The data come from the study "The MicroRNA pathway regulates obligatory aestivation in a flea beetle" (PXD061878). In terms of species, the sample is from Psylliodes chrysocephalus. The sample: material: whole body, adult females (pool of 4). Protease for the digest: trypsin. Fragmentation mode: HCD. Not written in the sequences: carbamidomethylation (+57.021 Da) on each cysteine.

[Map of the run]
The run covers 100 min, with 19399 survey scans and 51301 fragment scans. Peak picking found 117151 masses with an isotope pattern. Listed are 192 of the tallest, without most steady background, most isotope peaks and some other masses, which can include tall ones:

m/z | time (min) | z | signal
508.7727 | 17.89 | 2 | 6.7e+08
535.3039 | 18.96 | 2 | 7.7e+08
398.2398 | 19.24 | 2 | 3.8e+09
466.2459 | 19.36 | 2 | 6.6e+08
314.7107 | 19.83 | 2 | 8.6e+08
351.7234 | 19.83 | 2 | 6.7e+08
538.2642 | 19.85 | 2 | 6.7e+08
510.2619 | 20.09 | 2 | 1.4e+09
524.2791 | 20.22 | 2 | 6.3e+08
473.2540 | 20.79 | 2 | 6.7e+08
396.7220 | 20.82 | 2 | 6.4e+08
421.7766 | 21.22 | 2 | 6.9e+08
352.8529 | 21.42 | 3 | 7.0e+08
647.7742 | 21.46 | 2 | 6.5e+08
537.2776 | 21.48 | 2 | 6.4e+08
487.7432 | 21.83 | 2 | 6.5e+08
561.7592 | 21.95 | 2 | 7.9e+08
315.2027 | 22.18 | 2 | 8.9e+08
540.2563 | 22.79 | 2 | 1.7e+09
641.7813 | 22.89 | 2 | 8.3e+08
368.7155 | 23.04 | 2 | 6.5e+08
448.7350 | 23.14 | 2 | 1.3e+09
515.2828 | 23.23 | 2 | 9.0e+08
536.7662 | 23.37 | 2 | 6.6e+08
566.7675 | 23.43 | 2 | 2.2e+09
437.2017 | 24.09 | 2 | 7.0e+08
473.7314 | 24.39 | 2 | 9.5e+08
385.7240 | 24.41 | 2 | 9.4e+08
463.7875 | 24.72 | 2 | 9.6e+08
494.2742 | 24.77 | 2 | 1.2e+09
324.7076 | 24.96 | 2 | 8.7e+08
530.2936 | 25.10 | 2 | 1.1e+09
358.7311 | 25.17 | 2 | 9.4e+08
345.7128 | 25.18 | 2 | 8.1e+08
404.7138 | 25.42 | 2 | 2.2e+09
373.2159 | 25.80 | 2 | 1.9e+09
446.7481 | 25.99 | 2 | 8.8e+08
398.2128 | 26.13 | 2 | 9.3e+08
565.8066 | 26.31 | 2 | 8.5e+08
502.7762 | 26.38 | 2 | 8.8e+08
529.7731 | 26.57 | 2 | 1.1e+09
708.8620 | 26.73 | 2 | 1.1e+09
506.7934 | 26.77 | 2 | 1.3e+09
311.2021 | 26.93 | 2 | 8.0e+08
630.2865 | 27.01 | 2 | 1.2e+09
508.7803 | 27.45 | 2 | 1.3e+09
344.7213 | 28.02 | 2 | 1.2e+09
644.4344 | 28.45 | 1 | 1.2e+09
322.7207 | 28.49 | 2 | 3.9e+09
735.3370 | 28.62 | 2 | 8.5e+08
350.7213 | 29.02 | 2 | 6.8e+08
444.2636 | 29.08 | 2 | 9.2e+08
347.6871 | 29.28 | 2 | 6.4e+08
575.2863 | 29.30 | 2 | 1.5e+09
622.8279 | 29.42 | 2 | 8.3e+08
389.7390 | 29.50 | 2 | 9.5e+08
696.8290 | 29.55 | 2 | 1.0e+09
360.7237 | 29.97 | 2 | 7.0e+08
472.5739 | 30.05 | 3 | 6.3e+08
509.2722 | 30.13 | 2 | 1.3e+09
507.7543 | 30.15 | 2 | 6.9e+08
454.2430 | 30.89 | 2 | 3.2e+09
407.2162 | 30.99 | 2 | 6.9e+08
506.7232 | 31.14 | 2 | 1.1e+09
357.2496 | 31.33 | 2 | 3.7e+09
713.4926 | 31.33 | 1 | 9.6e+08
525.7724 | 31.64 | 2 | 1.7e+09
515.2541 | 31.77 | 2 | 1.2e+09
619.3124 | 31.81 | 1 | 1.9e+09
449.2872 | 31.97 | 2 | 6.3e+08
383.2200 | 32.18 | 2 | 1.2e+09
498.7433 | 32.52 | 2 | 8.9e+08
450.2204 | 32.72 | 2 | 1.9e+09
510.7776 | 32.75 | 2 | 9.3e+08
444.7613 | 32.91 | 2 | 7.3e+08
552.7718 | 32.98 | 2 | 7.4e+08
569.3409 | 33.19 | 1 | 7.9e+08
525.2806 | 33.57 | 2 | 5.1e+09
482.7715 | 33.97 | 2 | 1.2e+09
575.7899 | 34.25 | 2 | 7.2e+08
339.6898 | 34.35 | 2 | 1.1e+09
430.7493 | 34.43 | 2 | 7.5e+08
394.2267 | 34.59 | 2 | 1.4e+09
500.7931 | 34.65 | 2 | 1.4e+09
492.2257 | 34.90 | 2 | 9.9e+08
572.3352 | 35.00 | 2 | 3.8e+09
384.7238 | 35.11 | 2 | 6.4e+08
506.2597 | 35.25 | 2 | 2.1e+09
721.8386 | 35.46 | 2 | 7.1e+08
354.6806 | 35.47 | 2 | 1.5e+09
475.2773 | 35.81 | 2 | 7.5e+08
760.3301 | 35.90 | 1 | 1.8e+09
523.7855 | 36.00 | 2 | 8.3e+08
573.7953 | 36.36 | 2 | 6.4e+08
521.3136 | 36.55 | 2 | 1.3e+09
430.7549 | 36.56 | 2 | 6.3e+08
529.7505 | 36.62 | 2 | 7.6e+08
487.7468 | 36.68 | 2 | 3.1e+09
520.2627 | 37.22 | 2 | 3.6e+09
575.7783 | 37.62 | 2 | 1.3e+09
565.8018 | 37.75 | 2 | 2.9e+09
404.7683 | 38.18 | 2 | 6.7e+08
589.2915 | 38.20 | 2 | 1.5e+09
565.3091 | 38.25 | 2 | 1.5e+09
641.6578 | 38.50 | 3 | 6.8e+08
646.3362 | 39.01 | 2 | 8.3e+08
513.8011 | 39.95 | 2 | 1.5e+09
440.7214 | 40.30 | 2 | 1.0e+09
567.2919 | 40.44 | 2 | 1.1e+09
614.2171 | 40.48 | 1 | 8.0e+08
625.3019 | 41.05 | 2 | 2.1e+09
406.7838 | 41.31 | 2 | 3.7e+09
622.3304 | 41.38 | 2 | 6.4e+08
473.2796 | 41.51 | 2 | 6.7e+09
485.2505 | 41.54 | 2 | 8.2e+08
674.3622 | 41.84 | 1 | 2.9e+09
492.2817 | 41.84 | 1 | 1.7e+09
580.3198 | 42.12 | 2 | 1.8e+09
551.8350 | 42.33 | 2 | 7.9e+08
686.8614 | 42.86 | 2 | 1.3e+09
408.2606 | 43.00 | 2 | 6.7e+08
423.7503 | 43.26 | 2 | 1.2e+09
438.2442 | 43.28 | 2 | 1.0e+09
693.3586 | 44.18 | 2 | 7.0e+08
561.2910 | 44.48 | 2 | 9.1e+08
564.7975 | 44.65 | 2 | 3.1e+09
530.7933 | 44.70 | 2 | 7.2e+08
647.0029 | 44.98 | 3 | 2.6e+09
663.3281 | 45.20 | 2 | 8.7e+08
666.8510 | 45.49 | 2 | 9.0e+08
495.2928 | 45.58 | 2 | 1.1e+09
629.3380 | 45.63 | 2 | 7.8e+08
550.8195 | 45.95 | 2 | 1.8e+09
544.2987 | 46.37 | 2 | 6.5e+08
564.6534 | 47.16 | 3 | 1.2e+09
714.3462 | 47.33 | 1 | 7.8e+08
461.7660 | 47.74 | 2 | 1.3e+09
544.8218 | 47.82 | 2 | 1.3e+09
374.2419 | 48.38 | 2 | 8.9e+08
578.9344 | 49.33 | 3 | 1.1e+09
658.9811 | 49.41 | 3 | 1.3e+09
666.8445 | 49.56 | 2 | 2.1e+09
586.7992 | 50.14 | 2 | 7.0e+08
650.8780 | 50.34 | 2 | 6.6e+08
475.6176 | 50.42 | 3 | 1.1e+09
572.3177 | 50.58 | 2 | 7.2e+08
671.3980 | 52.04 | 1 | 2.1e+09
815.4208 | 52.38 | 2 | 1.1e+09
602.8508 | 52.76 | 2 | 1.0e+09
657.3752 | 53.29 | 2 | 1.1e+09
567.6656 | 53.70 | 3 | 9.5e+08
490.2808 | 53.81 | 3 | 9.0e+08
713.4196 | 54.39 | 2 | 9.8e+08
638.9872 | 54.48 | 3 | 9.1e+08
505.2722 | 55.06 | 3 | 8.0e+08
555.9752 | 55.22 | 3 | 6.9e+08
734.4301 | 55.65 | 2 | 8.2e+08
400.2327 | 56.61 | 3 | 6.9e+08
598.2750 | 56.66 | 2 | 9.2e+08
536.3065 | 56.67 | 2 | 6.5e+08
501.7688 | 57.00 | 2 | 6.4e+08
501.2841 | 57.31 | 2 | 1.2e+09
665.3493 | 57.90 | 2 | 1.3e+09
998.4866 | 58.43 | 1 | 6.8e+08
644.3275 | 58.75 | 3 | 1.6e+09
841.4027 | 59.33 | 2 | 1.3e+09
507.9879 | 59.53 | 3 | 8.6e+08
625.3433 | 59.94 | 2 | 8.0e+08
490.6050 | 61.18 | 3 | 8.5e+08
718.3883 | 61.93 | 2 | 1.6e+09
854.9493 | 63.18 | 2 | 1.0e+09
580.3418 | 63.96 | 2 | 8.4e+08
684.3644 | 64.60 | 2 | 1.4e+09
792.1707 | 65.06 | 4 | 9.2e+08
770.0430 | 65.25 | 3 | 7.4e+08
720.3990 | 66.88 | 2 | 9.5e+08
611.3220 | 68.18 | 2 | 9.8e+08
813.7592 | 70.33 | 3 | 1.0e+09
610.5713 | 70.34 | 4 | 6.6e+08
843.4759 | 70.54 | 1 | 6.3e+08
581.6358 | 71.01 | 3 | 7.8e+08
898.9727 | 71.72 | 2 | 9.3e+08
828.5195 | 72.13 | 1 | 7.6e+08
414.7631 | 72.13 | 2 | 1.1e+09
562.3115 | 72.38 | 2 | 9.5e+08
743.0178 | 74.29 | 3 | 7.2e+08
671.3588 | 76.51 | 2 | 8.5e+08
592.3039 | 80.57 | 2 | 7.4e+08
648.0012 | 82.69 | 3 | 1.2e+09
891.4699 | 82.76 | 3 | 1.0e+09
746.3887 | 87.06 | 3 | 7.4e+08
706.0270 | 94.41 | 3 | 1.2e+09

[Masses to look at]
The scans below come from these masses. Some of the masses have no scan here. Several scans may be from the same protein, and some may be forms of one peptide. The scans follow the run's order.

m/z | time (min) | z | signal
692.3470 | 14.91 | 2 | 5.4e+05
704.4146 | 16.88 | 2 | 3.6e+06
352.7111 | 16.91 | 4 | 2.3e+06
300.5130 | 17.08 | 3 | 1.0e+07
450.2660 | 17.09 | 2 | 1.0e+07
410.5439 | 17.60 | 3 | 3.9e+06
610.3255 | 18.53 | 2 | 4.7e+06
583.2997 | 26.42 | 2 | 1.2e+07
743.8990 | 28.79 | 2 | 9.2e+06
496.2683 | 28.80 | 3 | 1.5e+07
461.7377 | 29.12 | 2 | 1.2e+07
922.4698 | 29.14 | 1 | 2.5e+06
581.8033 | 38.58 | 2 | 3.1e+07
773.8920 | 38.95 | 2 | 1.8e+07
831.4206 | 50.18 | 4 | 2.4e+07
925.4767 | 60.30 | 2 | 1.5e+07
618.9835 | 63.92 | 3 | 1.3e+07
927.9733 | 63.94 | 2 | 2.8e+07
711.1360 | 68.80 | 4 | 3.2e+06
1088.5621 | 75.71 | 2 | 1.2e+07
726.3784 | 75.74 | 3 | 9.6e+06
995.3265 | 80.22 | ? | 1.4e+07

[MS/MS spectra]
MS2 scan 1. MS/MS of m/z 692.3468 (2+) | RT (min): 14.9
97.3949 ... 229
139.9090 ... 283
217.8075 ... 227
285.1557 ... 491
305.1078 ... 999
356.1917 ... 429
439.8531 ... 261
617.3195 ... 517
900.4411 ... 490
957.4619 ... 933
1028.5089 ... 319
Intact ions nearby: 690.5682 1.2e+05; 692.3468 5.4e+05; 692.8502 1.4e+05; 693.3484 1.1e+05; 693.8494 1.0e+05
ID: AVNAAGPGEPSQASK
Reliability: highly likely
Fragment annotation: y10 957.46; y6 617.32; b3 285.16; y9 900.44; b4 356.19; y11 1028.51

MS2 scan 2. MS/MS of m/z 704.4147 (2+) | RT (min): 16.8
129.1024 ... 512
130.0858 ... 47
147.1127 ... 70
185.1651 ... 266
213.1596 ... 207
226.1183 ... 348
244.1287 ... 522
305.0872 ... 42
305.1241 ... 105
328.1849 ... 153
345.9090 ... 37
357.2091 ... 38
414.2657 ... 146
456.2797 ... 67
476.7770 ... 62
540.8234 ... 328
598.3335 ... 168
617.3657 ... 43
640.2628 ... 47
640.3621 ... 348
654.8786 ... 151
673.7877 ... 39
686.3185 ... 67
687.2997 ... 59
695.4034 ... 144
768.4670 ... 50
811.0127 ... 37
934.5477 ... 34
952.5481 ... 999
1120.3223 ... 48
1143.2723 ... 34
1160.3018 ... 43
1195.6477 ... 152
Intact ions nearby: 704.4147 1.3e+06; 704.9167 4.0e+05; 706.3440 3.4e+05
ID: VLDKPSKPEGPLK
Reliability: almost certain
Fragment annotation: y9 952.55; int. DK 244.13; y1-H2O 129.10; b6 640.36; y10²⁺ 540.82; a2 185.17; b2 213.16; y11²⁺ 598.33; b3 328.18; y11 1195.65; y12²⁺ 654.88; y4 414.27; prec-H2O²⁺ 695.40; y1 147.11; b4 456.28; y9²⁺ 476.78; b7 768.47; y1-NH3 130.09; y9-H2O 934.55

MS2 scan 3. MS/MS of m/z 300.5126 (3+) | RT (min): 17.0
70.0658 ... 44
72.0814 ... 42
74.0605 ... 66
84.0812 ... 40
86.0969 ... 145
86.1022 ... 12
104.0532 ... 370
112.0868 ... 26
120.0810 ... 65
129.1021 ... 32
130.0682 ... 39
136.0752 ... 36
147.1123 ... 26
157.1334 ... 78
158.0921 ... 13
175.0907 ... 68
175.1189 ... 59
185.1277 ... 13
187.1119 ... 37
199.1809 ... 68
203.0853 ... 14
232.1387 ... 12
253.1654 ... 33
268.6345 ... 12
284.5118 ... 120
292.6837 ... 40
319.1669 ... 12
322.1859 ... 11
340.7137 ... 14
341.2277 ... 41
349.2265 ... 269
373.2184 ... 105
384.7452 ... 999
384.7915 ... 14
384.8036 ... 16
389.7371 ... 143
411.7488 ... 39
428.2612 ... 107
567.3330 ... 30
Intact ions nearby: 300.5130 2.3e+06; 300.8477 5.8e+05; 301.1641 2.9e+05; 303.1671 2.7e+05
ID: MAIRPVGR
Reliability: almost certain
Fragment annotation: y7²⁺ 384.75; Imm-M 104.05; y6²⁺ 349.23; Imm-L/I 86.10; y4 428.26; int. AI-CO 157.13; a2 175.09; y1 175.12; Imm-P 70.07; Imm-V 72.08; int. AIR 341.23; y5²⁺ 292.68; y5-NH3 567.33; Imm-R-NH3 112.09; b2 203.09; y6-NH3²⁺ 340.71; y1-NH3 158.09; int. AI 185.13; y2 232.14

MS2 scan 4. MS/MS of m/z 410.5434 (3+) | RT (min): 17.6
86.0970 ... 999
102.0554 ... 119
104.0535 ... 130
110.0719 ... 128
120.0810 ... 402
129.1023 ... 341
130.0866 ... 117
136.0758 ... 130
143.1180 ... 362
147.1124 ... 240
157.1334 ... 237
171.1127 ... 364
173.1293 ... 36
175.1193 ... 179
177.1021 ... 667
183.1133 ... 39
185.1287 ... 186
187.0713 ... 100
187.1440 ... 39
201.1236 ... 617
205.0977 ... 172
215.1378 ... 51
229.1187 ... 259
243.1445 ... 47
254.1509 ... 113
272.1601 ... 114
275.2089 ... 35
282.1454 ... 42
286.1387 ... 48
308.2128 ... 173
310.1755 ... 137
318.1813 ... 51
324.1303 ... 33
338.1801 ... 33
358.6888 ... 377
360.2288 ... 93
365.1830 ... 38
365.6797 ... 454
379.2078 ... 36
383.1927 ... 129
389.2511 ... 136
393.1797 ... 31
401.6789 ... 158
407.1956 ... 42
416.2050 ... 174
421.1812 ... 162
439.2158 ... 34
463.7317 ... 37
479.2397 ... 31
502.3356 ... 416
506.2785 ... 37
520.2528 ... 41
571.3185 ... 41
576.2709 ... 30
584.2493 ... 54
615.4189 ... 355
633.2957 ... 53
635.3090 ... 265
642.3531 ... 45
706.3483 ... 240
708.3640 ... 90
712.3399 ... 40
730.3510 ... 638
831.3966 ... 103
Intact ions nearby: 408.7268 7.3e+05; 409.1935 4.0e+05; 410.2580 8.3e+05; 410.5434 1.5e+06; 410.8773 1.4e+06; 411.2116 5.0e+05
ID: VEGLTPGHEYK
Reliability: almost certain
Fragment annotation: Imm-L/I 86.10; y6 730.35; a2 201.12; y6²⁺ 365.68; y1-H2O 129.10; b2 229.12; y1 147.11; y7²⁺ 416.21; int. PGHE 421.18; y2 310.18; Imm-Y 136.08; Imm-H 110.07; Imm-E 102.06; y1-NH3 130.09; int. GLT 272.16; int. GLT-H2O 254.15; y7 831.40; y5 633.30; b3 286.14; y7-H2O²⁺ 407.20; y6-H2O 712.34; y8-H2O²⁺ 463.73; y3 439.22; int. GHE 324.13; y4 576.27

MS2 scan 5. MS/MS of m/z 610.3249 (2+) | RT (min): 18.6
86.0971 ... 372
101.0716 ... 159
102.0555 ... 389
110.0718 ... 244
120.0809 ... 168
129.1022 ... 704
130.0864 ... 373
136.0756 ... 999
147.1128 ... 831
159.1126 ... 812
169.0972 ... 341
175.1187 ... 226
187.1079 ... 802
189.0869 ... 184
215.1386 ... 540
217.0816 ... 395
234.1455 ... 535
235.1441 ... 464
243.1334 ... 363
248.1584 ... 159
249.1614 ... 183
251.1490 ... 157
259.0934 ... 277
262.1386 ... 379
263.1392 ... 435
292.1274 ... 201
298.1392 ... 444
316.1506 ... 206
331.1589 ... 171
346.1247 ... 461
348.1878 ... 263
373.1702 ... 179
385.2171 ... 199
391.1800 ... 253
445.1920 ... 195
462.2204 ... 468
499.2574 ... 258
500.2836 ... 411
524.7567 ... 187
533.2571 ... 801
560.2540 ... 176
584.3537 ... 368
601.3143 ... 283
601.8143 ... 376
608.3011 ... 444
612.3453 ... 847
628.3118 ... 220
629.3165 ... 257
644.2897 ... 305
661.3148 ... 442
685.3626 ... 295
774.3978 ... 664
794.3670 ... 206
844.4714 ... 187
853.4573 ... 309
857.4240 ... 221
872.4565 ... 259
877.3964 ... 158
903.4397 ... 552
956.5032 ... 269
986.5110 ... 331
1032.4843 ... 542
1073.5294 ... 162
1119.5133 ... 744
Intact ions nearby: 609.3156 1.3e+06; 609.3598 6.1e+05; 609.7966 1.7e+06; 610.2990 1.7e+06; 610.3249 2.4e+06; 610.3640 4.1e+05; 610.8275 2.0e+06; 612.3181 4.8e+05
ID: RIDNIPYNSK
Reliability: almost certain
Fragment annotation: Imm-Y 136.08; b5 612.35; y1 147.11; y1-H2O 129.10; y2 234.15; y5 608.30; prec-NH3²⁺ 601.81; y1-NH3 130.09; Imm-L/I 86.10; a5 584.35; b8 986.51; prec-H2O²⁺ 601.31; y3 348.19; b7 872.46; b4 499.26; b3 385.22; y3-NH3 331.16; b9 1073.53
Looks chimeric with: VSEELQAAEDK (2+, m/z 609.80): b2 187.11; y2 262.14; b3 316.15; y3 391.18; b4 445.19; y4 462.22; y5 533.26; y6 661.31; y7 774.40; y8 903.44; y9 1032.48; y10 1119.51

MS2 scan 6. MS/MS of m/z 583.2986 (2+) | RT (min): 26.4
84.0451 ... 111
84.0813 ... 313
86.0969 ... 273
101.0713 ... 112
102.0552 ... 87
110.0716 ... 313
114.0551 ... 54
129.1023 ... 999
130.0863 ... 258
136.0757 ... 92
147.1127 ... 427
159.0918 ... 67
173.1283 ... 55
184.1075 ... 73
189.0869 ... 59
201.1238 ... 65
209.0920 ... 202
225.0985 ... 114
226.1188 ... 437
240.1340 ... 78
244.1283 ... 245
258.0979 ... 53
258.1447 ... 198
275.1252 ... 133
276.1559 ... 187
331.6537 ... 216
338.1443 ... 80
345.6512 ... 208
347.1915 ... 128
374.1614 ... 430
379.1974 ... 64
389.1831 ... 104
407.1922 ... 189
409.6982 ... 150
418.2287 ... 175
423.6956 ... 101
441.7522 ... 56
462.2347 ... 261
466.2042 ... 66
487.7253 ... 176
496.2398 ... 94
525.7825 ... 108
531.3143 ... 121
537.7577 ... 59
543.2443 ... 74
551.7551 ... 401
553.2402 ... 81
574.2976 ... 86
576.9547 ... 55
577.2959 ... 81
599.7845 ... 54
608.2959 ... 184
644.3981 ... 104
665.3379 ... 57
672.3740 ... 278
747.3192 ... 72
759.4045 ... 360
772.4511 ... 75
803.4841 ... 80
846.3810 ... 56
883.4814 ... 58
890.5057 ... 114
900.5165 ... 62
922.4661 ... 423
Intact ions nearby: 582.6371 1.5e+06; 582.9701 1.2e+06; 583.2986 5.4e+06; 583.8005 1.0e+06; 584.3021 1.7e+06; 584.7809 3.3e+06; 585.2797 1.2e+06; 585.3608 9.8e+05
ID: DKYSPIWEK
Reliability: almost certain
Fragment annotation: y1-H2O 129.10; b2-H2O 226.12; y1 147.11; y7 922.47; y6 759.40; Imm-K-NH3 84.08; y5 672.37; Imm-L/I 86.10; y3 462.23; y1-NH3 130.09; b2 244.13; y2-H2O 258.14; b3 407.19; y2 276.16; Imm-E-H2O 84.05; y8²⁺ 525.78; b3-H2O 389.18; Imm-Y 136.08; Imm-E 102.06; prec-H2O²⁺ 574.30; Imm-W 159.09; a3 379.20

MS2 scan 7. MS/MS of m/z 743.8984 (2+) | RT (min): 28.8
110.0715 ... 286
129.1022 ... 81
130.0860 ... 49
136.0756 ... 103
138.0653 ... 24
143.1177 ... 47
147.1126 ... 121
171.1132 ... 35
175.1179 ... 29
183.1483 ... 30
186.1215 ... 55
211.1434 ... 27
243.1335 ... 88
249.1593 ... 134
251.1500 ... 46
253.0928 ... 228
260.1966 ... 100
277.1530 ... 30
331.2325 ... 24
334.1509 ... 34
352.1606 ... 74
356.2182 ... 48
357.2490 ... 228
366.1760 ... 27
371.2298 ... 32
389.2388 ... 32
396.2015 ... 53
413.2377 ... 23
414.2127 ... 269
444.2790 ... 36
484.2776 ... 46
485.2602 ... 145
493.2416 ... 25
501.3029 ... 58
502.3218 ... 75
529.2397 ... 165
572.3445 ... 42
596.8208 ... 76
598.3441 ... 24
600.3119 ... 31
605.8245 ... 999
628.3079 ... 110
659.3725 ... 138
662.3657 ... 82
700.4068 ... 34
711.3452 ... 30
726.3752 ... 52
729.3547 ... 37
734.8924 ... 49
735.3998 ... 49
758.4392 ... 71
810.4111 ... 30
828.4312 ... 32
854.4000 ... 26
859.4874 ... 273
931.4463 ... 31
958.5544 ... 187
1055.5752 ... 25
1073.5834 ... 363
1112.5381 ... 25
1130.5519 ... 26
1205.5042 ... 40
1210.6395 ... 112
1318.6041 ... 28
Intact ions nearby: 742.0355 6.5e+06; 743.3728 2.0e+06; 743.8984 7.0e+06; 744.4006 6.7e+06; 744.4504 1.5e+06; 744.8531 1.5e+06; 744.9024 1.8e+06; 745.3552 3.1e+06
ID: YLHDVTVSAGSPLK
Reliability: almost certain
Fragment annotation: y12²⁺ 605.82; y11 1073.58; Imm-H 110.07; y9 859.49; b3 414.21; int. HD 253.09; y3 357.25; y10 958.55; b4 529.24; y7 659.37; a2 249.16; y1 147.11; y12 1210.64; b5 628.31; Imm-Y 136.08; y2 260.20; y13²⁺ 662.37; y1-H2O 129.10; y12-H2O²⁺ 596.82; int. HDV 352.16; y8 758.44; y5 501.30; b3-H2O 396.20; prec-H2O²⁺ M+1 735.40; y1-NH3 130.09; prec-H2O²⁺ 734.89; y5-NH3 484.28; int. LH 251.15; y6 572.34; b6 729.35; y4 444.28; b7 828.43; a5 600.31; b7-H2O 810.41; b2 277.15; b6-H2O 711.35; int. PL-CO 183.15; int. LHD 366.18; int. PL 211.14; b11 1130.55; b11-H2O 1112.54; y11-H2O 1055.58

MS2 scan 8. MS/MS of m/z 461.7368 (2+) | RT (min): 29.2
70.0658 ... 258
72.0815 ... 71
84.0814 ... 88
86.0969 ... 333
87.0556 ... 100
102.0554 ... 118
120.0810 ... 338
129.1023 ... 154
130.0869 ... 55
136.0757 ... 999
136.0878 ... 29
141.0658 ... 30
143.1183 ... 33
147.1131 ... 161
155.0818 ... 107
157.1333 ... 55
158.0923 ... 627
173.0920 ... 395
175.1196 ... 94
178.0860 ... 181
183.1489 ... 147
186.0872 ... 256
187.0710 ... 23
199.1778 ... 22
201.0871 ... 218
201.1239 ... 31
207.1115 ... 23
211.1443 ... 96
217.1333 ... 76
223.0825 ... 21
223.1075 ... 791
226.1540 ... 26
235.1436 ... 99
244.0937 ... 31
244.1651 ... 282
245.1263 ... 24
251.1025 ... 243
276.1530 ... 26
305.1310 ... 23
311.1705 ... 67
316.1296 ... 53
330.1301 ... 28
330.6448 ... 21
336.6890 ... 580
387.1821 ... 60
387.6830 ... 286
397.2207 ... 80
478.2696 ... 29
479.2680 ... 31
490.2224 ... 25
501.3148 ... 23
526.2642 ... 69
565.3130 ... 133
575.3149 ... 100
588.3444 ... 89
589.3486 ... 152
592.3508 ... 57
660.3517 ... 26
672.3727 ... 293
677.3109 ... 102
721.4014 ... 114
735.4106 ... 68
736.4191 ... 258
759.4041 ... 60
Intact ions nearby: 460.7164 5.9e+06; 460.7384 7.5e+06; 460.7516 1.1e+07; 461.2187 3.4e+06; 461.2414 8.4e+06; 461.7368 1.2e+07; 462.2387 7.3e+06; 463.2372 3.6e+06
Against scan 6, this peptide measures about 243.12 Da lighter. The peaks in common include scan 6's y1, y2, y5 and y6.
ID: YSPIWEK
Reliability: highly likely
Fragment annotation: Imm-Y 136.08; a2 223.11; y5²⁺ 336.69; Imm-L/I 86.10; y5 672.37; Imm-P 70.07; b2 251.10; y1 147.11; y1-H2O 129.10; int. PI-CO 183.15; Imm-E 102.06; y4 575.31; int. PI 211.14; Imm-K-NH3 84.08; int. PIW 397.22; int. PIWE 526.26; y6 759.40; y1-NH3 130.09; int. WE 316.13; y2 276.15

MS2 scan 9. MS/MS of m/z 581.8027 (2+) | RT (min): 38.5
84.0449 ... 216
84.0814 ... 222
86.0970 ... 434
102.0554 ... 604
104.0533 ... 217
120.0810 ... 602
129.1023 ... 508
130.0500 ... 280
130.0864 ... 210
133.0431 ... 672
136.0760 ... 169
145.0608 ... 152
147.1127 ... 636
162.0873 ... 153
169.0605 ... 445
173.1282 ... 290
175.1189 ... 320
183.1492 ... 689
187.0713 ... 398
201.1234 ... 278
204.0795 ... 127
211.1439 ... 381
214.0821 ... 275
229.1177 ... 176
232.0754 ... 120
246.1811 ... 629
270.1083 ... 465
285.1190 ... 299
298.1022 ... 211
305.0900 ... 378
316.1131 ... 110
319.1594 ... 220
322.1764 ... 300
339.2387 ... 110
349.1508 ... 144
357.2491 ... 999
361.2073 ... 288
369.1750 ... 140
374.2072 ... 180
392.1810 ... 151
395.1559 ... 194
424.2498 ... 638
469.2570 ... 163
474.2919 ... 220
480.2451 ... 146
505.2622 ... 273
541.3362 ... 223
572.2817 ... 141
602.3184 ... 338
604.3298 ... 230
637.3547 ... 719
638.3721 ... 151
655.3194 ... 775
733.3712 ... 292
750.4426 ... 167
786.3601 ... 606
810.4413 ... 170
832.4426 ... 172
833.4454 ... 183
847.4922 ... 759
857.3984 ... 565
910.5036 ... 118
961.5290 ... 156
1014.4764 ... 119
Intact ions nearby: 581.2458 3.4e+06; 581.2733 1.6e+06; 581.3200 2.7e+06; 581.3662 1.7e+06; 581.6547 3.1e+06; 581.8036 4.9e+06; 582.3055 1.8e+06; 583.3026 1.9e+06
ID: EGEPIYIDVK
Reliability: almost certain
Fragment annotation: y7 847.49; y5 637.35; y7²⁺ 424.25; y1 147.11; y2 246.18; a1 102.06; y1-H2O 129.10; b2-H2O 169.06; Imm-L/I 86.10; b2 187.07; int. PIYID 602.32; y3 361.21; int. IYID 505.26; Imm-K-NH3 84.08; y4 474.29; Imm-E-H2O 84.04; b3-H2O 298.10; y1-NH3 130.09; b4-H2O 395.16; int. PIY 374.21; Imm-Y 136.08; y6 750.44; int. YID 392.18; b3 316.11

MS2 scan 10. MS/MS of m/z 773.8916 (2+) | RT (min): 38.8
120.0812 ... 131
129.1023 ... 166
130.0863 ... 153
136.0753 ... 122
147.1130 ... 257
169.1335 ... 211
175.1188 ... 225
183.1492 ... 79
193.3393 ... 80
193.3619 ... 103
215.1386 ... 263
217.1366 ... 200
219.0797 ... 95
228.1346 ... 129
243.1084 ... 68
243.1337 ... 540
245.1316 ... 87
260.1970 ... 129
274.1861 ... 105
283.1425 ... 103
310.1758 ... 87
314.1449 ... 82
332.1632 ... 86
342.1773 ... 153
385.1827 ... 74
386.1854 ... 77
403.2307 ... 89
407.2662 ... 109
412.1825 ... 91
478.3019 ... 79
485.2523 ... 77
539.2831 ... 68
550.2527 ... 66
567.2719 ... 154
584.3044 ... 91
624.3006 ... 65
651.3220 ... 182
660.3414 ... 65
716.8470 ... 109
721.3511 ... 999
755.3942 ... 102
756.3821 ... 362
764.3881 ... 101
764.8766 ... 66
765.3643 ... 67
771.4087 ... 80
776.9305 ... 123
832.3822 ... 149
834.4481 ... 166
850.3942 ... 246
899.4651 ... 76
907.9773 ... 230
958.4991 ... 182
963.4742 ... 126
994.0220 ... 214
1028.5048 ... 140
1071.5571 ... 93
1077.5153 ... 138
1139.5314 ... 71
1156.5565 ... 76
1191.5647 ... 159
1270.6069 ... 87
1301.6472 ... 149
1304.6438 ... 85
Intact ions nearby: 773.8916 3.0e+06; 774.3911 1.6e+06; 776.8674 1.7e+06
ID: IELNNLEPGQEYK
Reliability: almost certain
Fragment annotation: y6 721.35; b2 243.13; a2 215.14; y1 147.11; y7 850.39; y1-H2O 129.10; y10 1191.56; y4 567.27; y1-NH3 130.09; int. LNN 342.18; y7-H2O 832.38; y9 1077.52; int. LN 228.13; y8 963.47; Imm-Y 136.08; int. PGQ 283.14; b5 584.30; int. EPGQ 412.18; y2 310.18; y11 1304.64; prec-H2O²⁺ 764.88; y4-NH3 550.25; y5 624.30

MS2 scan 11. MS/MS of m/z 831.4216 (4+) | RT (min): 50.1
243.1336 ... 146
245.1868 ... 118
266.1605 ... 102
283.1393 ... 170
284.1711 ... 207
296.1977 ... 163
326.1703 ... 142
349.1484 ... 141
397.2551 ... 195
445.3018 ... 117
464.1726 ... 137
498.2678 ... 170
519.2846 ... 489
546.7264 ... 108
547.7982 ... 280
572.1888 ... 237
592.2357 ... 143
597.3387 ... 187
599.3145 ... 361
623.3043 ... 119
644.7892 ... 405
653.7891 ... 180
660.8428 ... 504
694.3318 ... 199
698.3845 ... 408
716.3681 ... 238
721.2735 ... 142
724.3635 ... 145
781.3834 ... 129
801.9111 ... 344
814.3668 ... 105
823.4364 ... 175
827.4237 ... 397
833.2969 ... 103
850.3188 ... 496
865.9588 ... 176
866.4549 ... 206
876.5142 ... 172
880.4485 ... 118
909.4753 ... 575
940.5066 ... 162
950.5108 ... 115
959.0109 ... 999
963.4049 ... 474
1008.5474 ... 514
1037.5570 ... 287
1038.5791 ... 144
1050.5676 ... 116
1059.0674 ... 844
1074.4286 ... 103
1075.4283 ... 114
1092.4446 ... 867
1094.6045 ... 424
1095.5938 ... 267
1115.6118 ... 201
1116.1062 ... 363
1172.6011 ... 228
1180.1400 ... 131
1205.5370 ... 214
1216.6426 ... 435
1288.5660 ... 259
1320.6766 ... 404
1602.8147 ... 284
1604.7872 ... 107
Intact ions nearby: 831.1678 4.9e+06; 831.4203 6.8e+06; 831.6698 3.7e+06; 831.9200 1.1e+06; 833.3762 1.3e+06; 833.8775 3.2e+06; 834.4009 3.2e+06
ID: YGQDQEEIEITVVSKPGQPEGPLEVSDIHK isolated at M+1
Reliability: almost certain
Fragment annotation: y18²⁺ 959.01; b9 1092.44; y20²⁺ 1059.07; y17²⁺ 909.48; y19²⁺ 1008.55; y12²⁺ 660.84; b7 850.32; y9²⁺ 519.28; b8 963.40; y6 698.38; y12 1320.68; y7 827.42; y21²⁺ M+1 1116.11; y5 599.31; y15²⁺ 801.91; y9 1037.56; y15 1602.81; y10²⁺ 547.80; b11-H2O 1288.57; y13-NH3²⁺ 716.37; b10 1205.54; y2 284.17; y16²⁺ M+1 866.45; y21²⁺ 1115.61; y3 397.26; y16²⁺ 865.96; int. PGQ 283.14; y8 940.51; int. EI 243.13; b5 592.24; b6 721.27; b3 349.15; b4 464.17; y22²⁺ 1180.14; int. PEGPLE 623.30; y20-NH3²⁺ 1050.57; b9-NH3 1075.43; b7-NH3 833.30; b9-H2O 1074.43; y2-H2O 266.16

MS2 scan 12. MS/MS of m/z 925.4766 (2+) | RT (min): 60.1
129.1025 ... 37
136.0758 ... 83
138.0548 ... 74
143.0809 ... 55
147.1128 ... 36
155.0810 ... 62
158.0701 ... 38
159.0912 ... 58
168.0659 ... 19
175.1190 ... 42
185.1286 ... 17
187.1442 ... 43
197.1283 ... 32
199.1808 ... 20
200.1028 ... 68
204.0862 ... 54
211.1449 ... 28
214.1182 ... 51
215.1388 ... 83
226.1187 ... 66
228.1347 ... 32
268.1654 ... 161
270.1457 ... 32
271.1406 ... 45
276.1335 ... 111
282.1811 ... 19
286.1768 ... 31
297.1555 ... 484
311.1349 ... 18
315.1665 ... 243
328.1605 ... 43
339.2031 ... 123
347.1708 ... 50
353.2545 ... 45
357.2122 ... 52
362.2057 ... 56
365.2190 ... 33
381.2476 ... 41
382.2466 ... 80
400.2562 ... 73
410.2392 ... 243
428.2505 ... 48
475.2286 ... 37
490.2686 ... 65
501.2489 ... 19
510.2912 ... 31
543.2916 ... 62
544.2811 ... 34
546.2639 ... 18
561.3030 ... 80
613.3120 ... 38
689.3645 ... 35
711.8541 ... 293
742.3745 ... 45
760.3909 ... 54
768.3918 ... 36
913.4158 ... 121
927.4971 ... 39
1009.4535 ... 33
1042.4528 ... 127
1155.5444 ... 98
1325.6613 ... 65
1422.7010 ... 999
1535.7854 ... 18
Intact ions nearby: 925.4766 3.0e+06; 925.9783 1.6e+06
ID: AAATIPGLIEGNEYQFR
Reliability: almost certain
Fragment annotation: y12 1422.70; b4-H2O 297.16; y12²⁺ 711.85; b4 315.17; b5-H2O 410.24; int. IPG 268.17; y8 1042.45; y7 913.42; int. QF 276.13; y9 1155.54; Imm-Y 136.08; int. TI 215.14; a5 400.26; int. PG 155.08; b2 143.08; int. AATI 357.21; b3 214.12; b5 428.25; int. TI-CO 187.14; y1 175.12; int. IPGL 381.25; y4 613.31; y13²⁺ 768.39; int. TI-H2O 197.13; int. ATI 286.18; int. PGLIE 510.29; int. IP 211.14; y13 1535.79

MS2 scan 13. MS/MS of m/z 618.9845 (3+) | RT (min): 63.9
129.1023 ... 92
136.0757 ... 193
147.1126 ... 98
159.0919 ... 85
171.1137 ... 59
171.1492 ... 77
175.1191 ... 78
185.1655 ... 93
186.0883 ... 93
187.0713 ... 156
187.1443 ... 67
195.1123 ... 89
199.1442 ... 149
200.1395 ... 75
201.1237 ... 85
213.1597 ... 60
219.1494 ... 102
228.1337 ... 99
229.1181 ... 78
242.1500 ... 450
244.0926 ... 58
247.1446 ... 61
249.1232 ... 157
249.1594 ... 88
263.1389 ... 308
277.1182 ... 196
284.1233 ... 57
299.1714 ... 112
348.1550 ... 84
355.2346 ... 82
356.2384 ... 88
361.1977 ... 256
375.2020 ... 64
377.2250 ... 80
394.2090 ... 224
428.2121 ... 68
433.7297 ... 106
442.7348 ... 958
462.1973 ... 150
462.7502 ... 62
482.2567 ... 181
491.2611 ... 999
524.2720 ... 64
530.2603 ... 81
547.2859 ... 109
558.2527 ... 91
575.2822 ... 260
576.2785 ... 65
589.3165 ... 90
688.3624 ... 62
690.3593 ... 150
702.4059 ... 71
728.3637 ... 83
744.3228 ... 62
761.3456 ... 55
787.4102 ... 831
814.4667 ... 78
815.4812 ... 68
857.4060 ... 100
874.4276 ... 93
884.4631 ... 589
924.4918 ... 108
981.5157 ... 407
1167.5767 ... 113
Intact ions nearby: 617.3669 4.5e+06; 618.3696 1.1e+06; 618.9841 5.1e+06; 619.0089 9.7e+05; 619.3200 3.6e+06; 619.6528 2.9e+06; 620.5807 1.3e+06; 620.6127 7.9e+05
ID: FEANIIGEPPPTVEWR
Reliability: almost certain
Fragment annotation: y8²⁺ 491.26; y7²⁺ 442.73; y6 787.41; y7 884.46; y8 981.52; b5 575.28; y2 361.20; y6²⁺ 394.21; b2 277.12; y8-H2O²⁺ 482.26; a2 249.12; int. GE 187.07; y5 690.36; b4 462.20; y10 1167.58; int. ANI 299.17; a5 547.29; y7-H2O²⁺ 433.73; b8-NH3 857.41; int. NI 228.13; b8 874.43; int. AN 186.09; b5-NH3 558.25; int. PP 195.11; int. TV 201.12; Imm-W 159.09; b3 348.16; b7-NH3 728.36; y1 175.12; int. VE 229.12; int. NI-CO 200.14; int. EANI 428.21; int. PPTVE 524.27; b6 688.36; int. IG 171.11; int. GEP 284.12

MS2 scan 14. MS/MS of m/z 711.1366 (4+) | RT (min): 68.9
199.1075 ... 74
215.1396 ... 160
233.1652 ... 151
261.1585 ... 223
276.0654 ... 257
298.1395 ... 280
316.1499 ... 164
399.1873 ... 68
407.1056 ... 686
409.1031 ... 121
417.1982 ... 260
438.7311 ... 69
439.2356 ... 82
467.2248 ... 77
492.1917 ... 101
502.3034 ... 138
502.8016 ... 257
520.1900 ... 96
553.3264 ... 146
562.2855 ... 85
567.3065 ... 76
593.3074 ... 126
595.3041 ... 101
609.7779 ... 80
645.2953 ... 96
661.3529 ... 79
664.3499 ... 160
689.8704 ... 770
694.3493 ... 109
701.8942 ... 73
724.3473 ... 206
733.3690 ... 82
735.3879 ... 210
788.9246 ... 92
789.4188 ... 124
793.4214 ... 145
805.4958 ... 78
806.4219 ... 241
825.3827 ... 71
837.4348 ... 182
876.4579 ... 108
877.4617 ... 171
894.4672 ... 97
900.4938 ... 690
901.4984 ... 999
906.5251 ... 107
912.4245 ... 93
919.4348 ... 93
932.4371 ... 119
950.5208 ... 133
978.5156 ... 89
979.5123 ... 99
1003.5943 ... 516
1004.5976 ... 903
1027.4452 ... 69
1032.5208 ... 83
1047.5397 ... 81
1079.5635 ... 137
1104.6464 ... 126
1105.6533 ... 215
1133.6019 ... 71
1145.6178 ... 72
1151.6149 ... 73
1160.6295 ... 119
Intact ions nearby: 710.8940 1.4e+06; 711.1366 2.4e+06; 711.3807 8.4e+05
ID: DTHIINVTVTGIPTPPQGPLQVSDVNK isolated at M+1
Reliability: highly likely
Fragment annotation: y13²⁺ 689.87; y2 261.16; b8-H2O M+1 877.46; b7 793.42; y7 789.42; b6 694.35; b8-H2O 876.46; b8 894.47; y15²⁺ 788.92; y5 562.29; b8-H2O²⁺ M+1 439.24; y6 661.35; b4 467.22; b11-H2O²⁺ 567.31; b11 1151.61; b11-H2O 1133.60; b8-H2O²⁺ 438.73

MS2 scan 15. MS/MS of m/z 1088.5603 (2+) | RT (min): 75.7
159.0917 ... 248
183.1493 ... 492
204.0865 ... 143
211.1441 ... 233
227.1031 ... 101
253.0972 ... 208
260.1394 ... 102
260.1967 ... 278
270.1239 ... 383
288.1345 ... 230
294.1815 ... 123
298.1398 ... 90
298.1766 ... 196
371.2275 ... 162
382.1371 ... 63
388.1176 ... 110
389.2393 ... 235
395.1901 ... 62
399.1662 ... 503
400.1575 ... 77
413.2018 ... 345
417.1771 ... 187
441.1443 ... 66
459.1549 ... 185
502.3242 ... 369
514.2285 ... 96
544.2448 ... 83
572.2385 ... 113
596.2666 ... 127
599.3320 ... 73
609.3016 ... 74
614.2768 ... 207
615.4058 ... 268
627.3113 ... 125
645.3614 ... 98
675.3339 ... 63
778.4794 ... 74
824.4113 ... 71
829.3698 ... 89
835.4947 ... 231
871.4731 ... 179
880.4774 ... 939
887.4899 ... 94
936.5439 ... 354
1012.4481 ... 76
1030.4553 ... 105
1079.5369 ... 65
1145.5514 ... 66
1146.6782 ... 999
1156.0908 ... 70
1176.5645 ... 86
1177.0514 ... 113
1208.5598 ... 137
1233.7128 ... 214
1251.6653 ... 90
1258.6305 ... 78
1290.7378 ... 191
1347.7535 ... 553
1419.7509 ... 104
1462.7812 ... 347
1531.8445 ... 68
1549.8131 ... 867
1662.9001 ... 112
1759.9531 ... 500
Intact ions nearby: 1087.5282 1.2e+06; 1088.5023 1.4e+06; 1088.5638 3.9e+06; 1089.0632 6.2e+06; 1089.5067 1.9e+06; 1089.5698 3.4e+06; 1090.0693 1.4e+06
ID: WTEPISDGGSPITGYIIELK
Reliability: almost certain
Fragment annotation: y10 1146.68; y17²⁺ 880.48; y15 1549.81; y13 1347.75; b3-H2O 399.17; y17 1759.95; int. PI-CO 183.15; b2-H2O 270.12; y4 502.32; y8 936.54; y14 1462.78; int. PISD 413.20; y2 260.20; y5 615.41; Imm-W 159.09; y3 389.24; int. PI 211.14; y7 835.49; b2 288.13; y11 1233.71; int. PIS 298.18; y12 1290.74; b3 417.18; y17-H2O²⁺ 871.47; y3-H2O 371.23; b5 627.31; y16 1662.90; b10 1030.46; a2 260.14; int. EP 227.10; int. PITGYI 645.36; b4 514.23; b7 829.37; b10-H2O 1012.45; y6 778.48; b5-H2O 609.30

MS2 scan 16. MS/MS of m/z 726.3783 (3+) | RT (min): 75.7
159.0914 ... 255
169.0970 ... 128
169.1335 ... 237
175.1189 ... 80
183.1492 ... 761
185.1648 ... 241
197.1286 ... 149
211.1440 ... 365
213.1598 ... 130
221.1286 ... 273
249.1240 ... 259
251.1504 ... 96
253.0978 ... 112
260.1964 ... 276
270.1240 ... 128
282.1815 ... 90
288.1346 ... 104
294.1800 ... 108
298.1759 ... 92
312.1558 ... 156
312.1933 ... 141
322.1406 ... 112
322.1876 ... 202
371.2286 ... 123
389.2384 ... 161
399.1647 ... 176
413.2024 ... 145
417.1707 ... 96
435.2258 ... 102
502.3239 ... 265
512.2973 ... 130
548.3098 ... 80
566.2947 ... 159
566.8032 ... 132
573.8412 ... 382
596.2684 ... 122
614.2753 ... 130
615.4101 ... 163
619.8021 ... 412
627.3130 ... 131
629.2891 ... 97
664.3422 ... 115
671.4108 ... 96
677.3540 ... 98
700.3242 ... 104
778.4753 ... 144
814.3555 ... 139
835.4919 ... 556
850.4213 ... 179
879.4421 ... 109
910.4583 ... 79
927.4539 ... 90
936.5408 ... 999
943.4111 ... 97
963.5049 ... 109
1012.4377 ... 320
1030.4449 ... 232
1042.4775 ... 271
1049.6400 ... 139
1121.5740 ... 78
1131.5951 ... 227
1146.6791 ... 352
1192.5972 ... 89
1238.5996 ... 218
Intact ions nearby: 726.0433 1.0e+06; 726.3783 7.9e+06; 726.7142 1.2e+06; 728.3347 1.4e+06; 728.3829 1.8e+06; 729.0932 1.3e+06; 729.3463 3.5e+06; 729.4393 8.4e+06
ID: WTEPISDGGSPITGYIIELK isolated at M+1
Reliability: almost certain
Fragment annotation: y8 936.54; int. PI-CO 183.15; y7 835.49; y10²⁺ 573.84; int. PI 211.14; y10 1146.68; b10-H2O 1012.44; y2 260.20; y4 502.32; Imm-W 159.09; b10 1030.44; b3-H2O 399.16; y5 615.41; y3 389.24; int. PISD 413.20; y6 778.48; int. PIT 312.19; b5 627.31; b2-H2O 270.12; y3-H2O 371.23; int. TGY 322.14; int. PIT-H2O 294.18; b2 288.13; int. ITGY 435.23; b9 943.41; b3 417.17; int. PIS 298.18

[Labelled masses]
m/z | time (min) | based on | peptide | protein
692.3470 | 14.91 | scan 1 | AVNAAGPGEPSQASK | non-specific serine/threonine protein kinase (A0A9P0CR31)
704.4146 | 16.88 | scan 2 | VLDKPSKPEGPLK | non-specific serine/threonine protein kinase (A0A9P0CR31)
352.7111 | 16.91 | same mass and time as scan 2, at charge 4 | VLDKPSKPEGPLK | non-specific serine/threonine protein kinase (A0A9P0CR31)
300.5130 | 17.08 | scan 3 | MAIRPVGR | non-specific serine/threonine protein kinase (A0A9P0CR31)
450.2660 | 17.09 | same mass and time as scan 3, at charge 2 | MAIRPVGR | non-specific serine/threonine protein kinase (A0A9P0CR31)
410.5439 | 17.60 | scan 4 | VEGLTPGHEYK | non-specific serine/threonine protein kinase (A0A9P0CR31)
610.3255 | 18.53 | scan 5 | RIDNIPYNSK | non-specific serine/threonine protein kinase (A0A9P0CR31)
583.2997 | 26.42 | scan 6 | DKYSPIWEK | non-specific serine/threonine protein kinase (A0A9P0CR31)
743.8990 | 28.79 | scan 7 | YLHDVTVSAGSPLK | non-specific serine/threonine protein kinase (A0A9P0CR31)
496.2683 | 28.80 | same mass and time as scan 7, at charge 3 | YLHDVTVSAGSPLK | non-specific serine/threonine protein kinase (A0A9P0CR31)
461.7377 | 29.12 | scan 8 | YSPIWEK | non-specific serine/threonine protein kinase (A0A9P0CR31)
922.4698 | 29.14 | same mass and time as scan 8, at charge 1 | YSPIWEK | non-specific serine/threonine protein kinase (A0A9P0CR31)
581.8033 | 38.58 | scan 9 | EGEPIYIDVK | non-specific serine/threonine protein kinase (A0A9P0CR31)
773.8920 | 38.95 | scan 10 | IELNNLEPGQEYK | non-specific serine/threonine protein kinase (A0A9P0CR31)
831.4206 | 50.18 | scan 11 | YGQDQEEIEITVVSKPGQPEGPLEVSDIHK isolated at M+1 | non-specific serine/threonine protein kinase (A0A9P0CR31)
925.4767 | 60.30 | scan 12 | AAATIPGLIEGNEYQFR | non-specific serine/threonine protein kinase (A0A9P0CR31)
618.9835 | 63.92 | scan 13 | FEANIIGEPPPTVEWR | non-specific serine/threonine protein kinase (A0A9P0CR31)
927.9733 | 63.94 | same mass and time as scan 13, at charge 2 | FEANIIGEPPPTVEWR | non-specific serine/threonine protein kinase (A0A9P0CR31)
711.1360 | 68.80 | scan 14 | DTHIINVTVTGIPTPPQGPLQVSDVNK isolated at M+1 | non-specific serine/threonine protein kinase (A0A9P0CR31)
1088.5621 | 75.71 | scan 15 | WTEPISDGGSPITGYIIELK | non-specific serine/threonine protein kinase (A0A9P0CR31)
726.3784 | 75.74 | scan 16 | WTEPISDGGSPITGYIIELK isolated at M+1 | non-specific serine/threonine protein kinase (A0A9P0CR31)
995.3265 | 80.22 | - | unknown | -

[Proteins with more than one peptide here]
- Scans 1, 2, 3, 4, 5, 6, 7, 8, 9, 10, 11, 12, 13, 14, 15 and 16: 15 peptides of non-specific serine/threonine protein kinase (PSYICH_LOCUS4557, A0A9P0CR31). These scans cover residues 4140-4152, 4202-4214, 4320-4334, 4359-4368, 4393-4402, 4424-4453, 4501-4511, 4561-4589, 4598-4614, 4648-4677, 4700-4707 and 4724-4750 of its 8904 residues.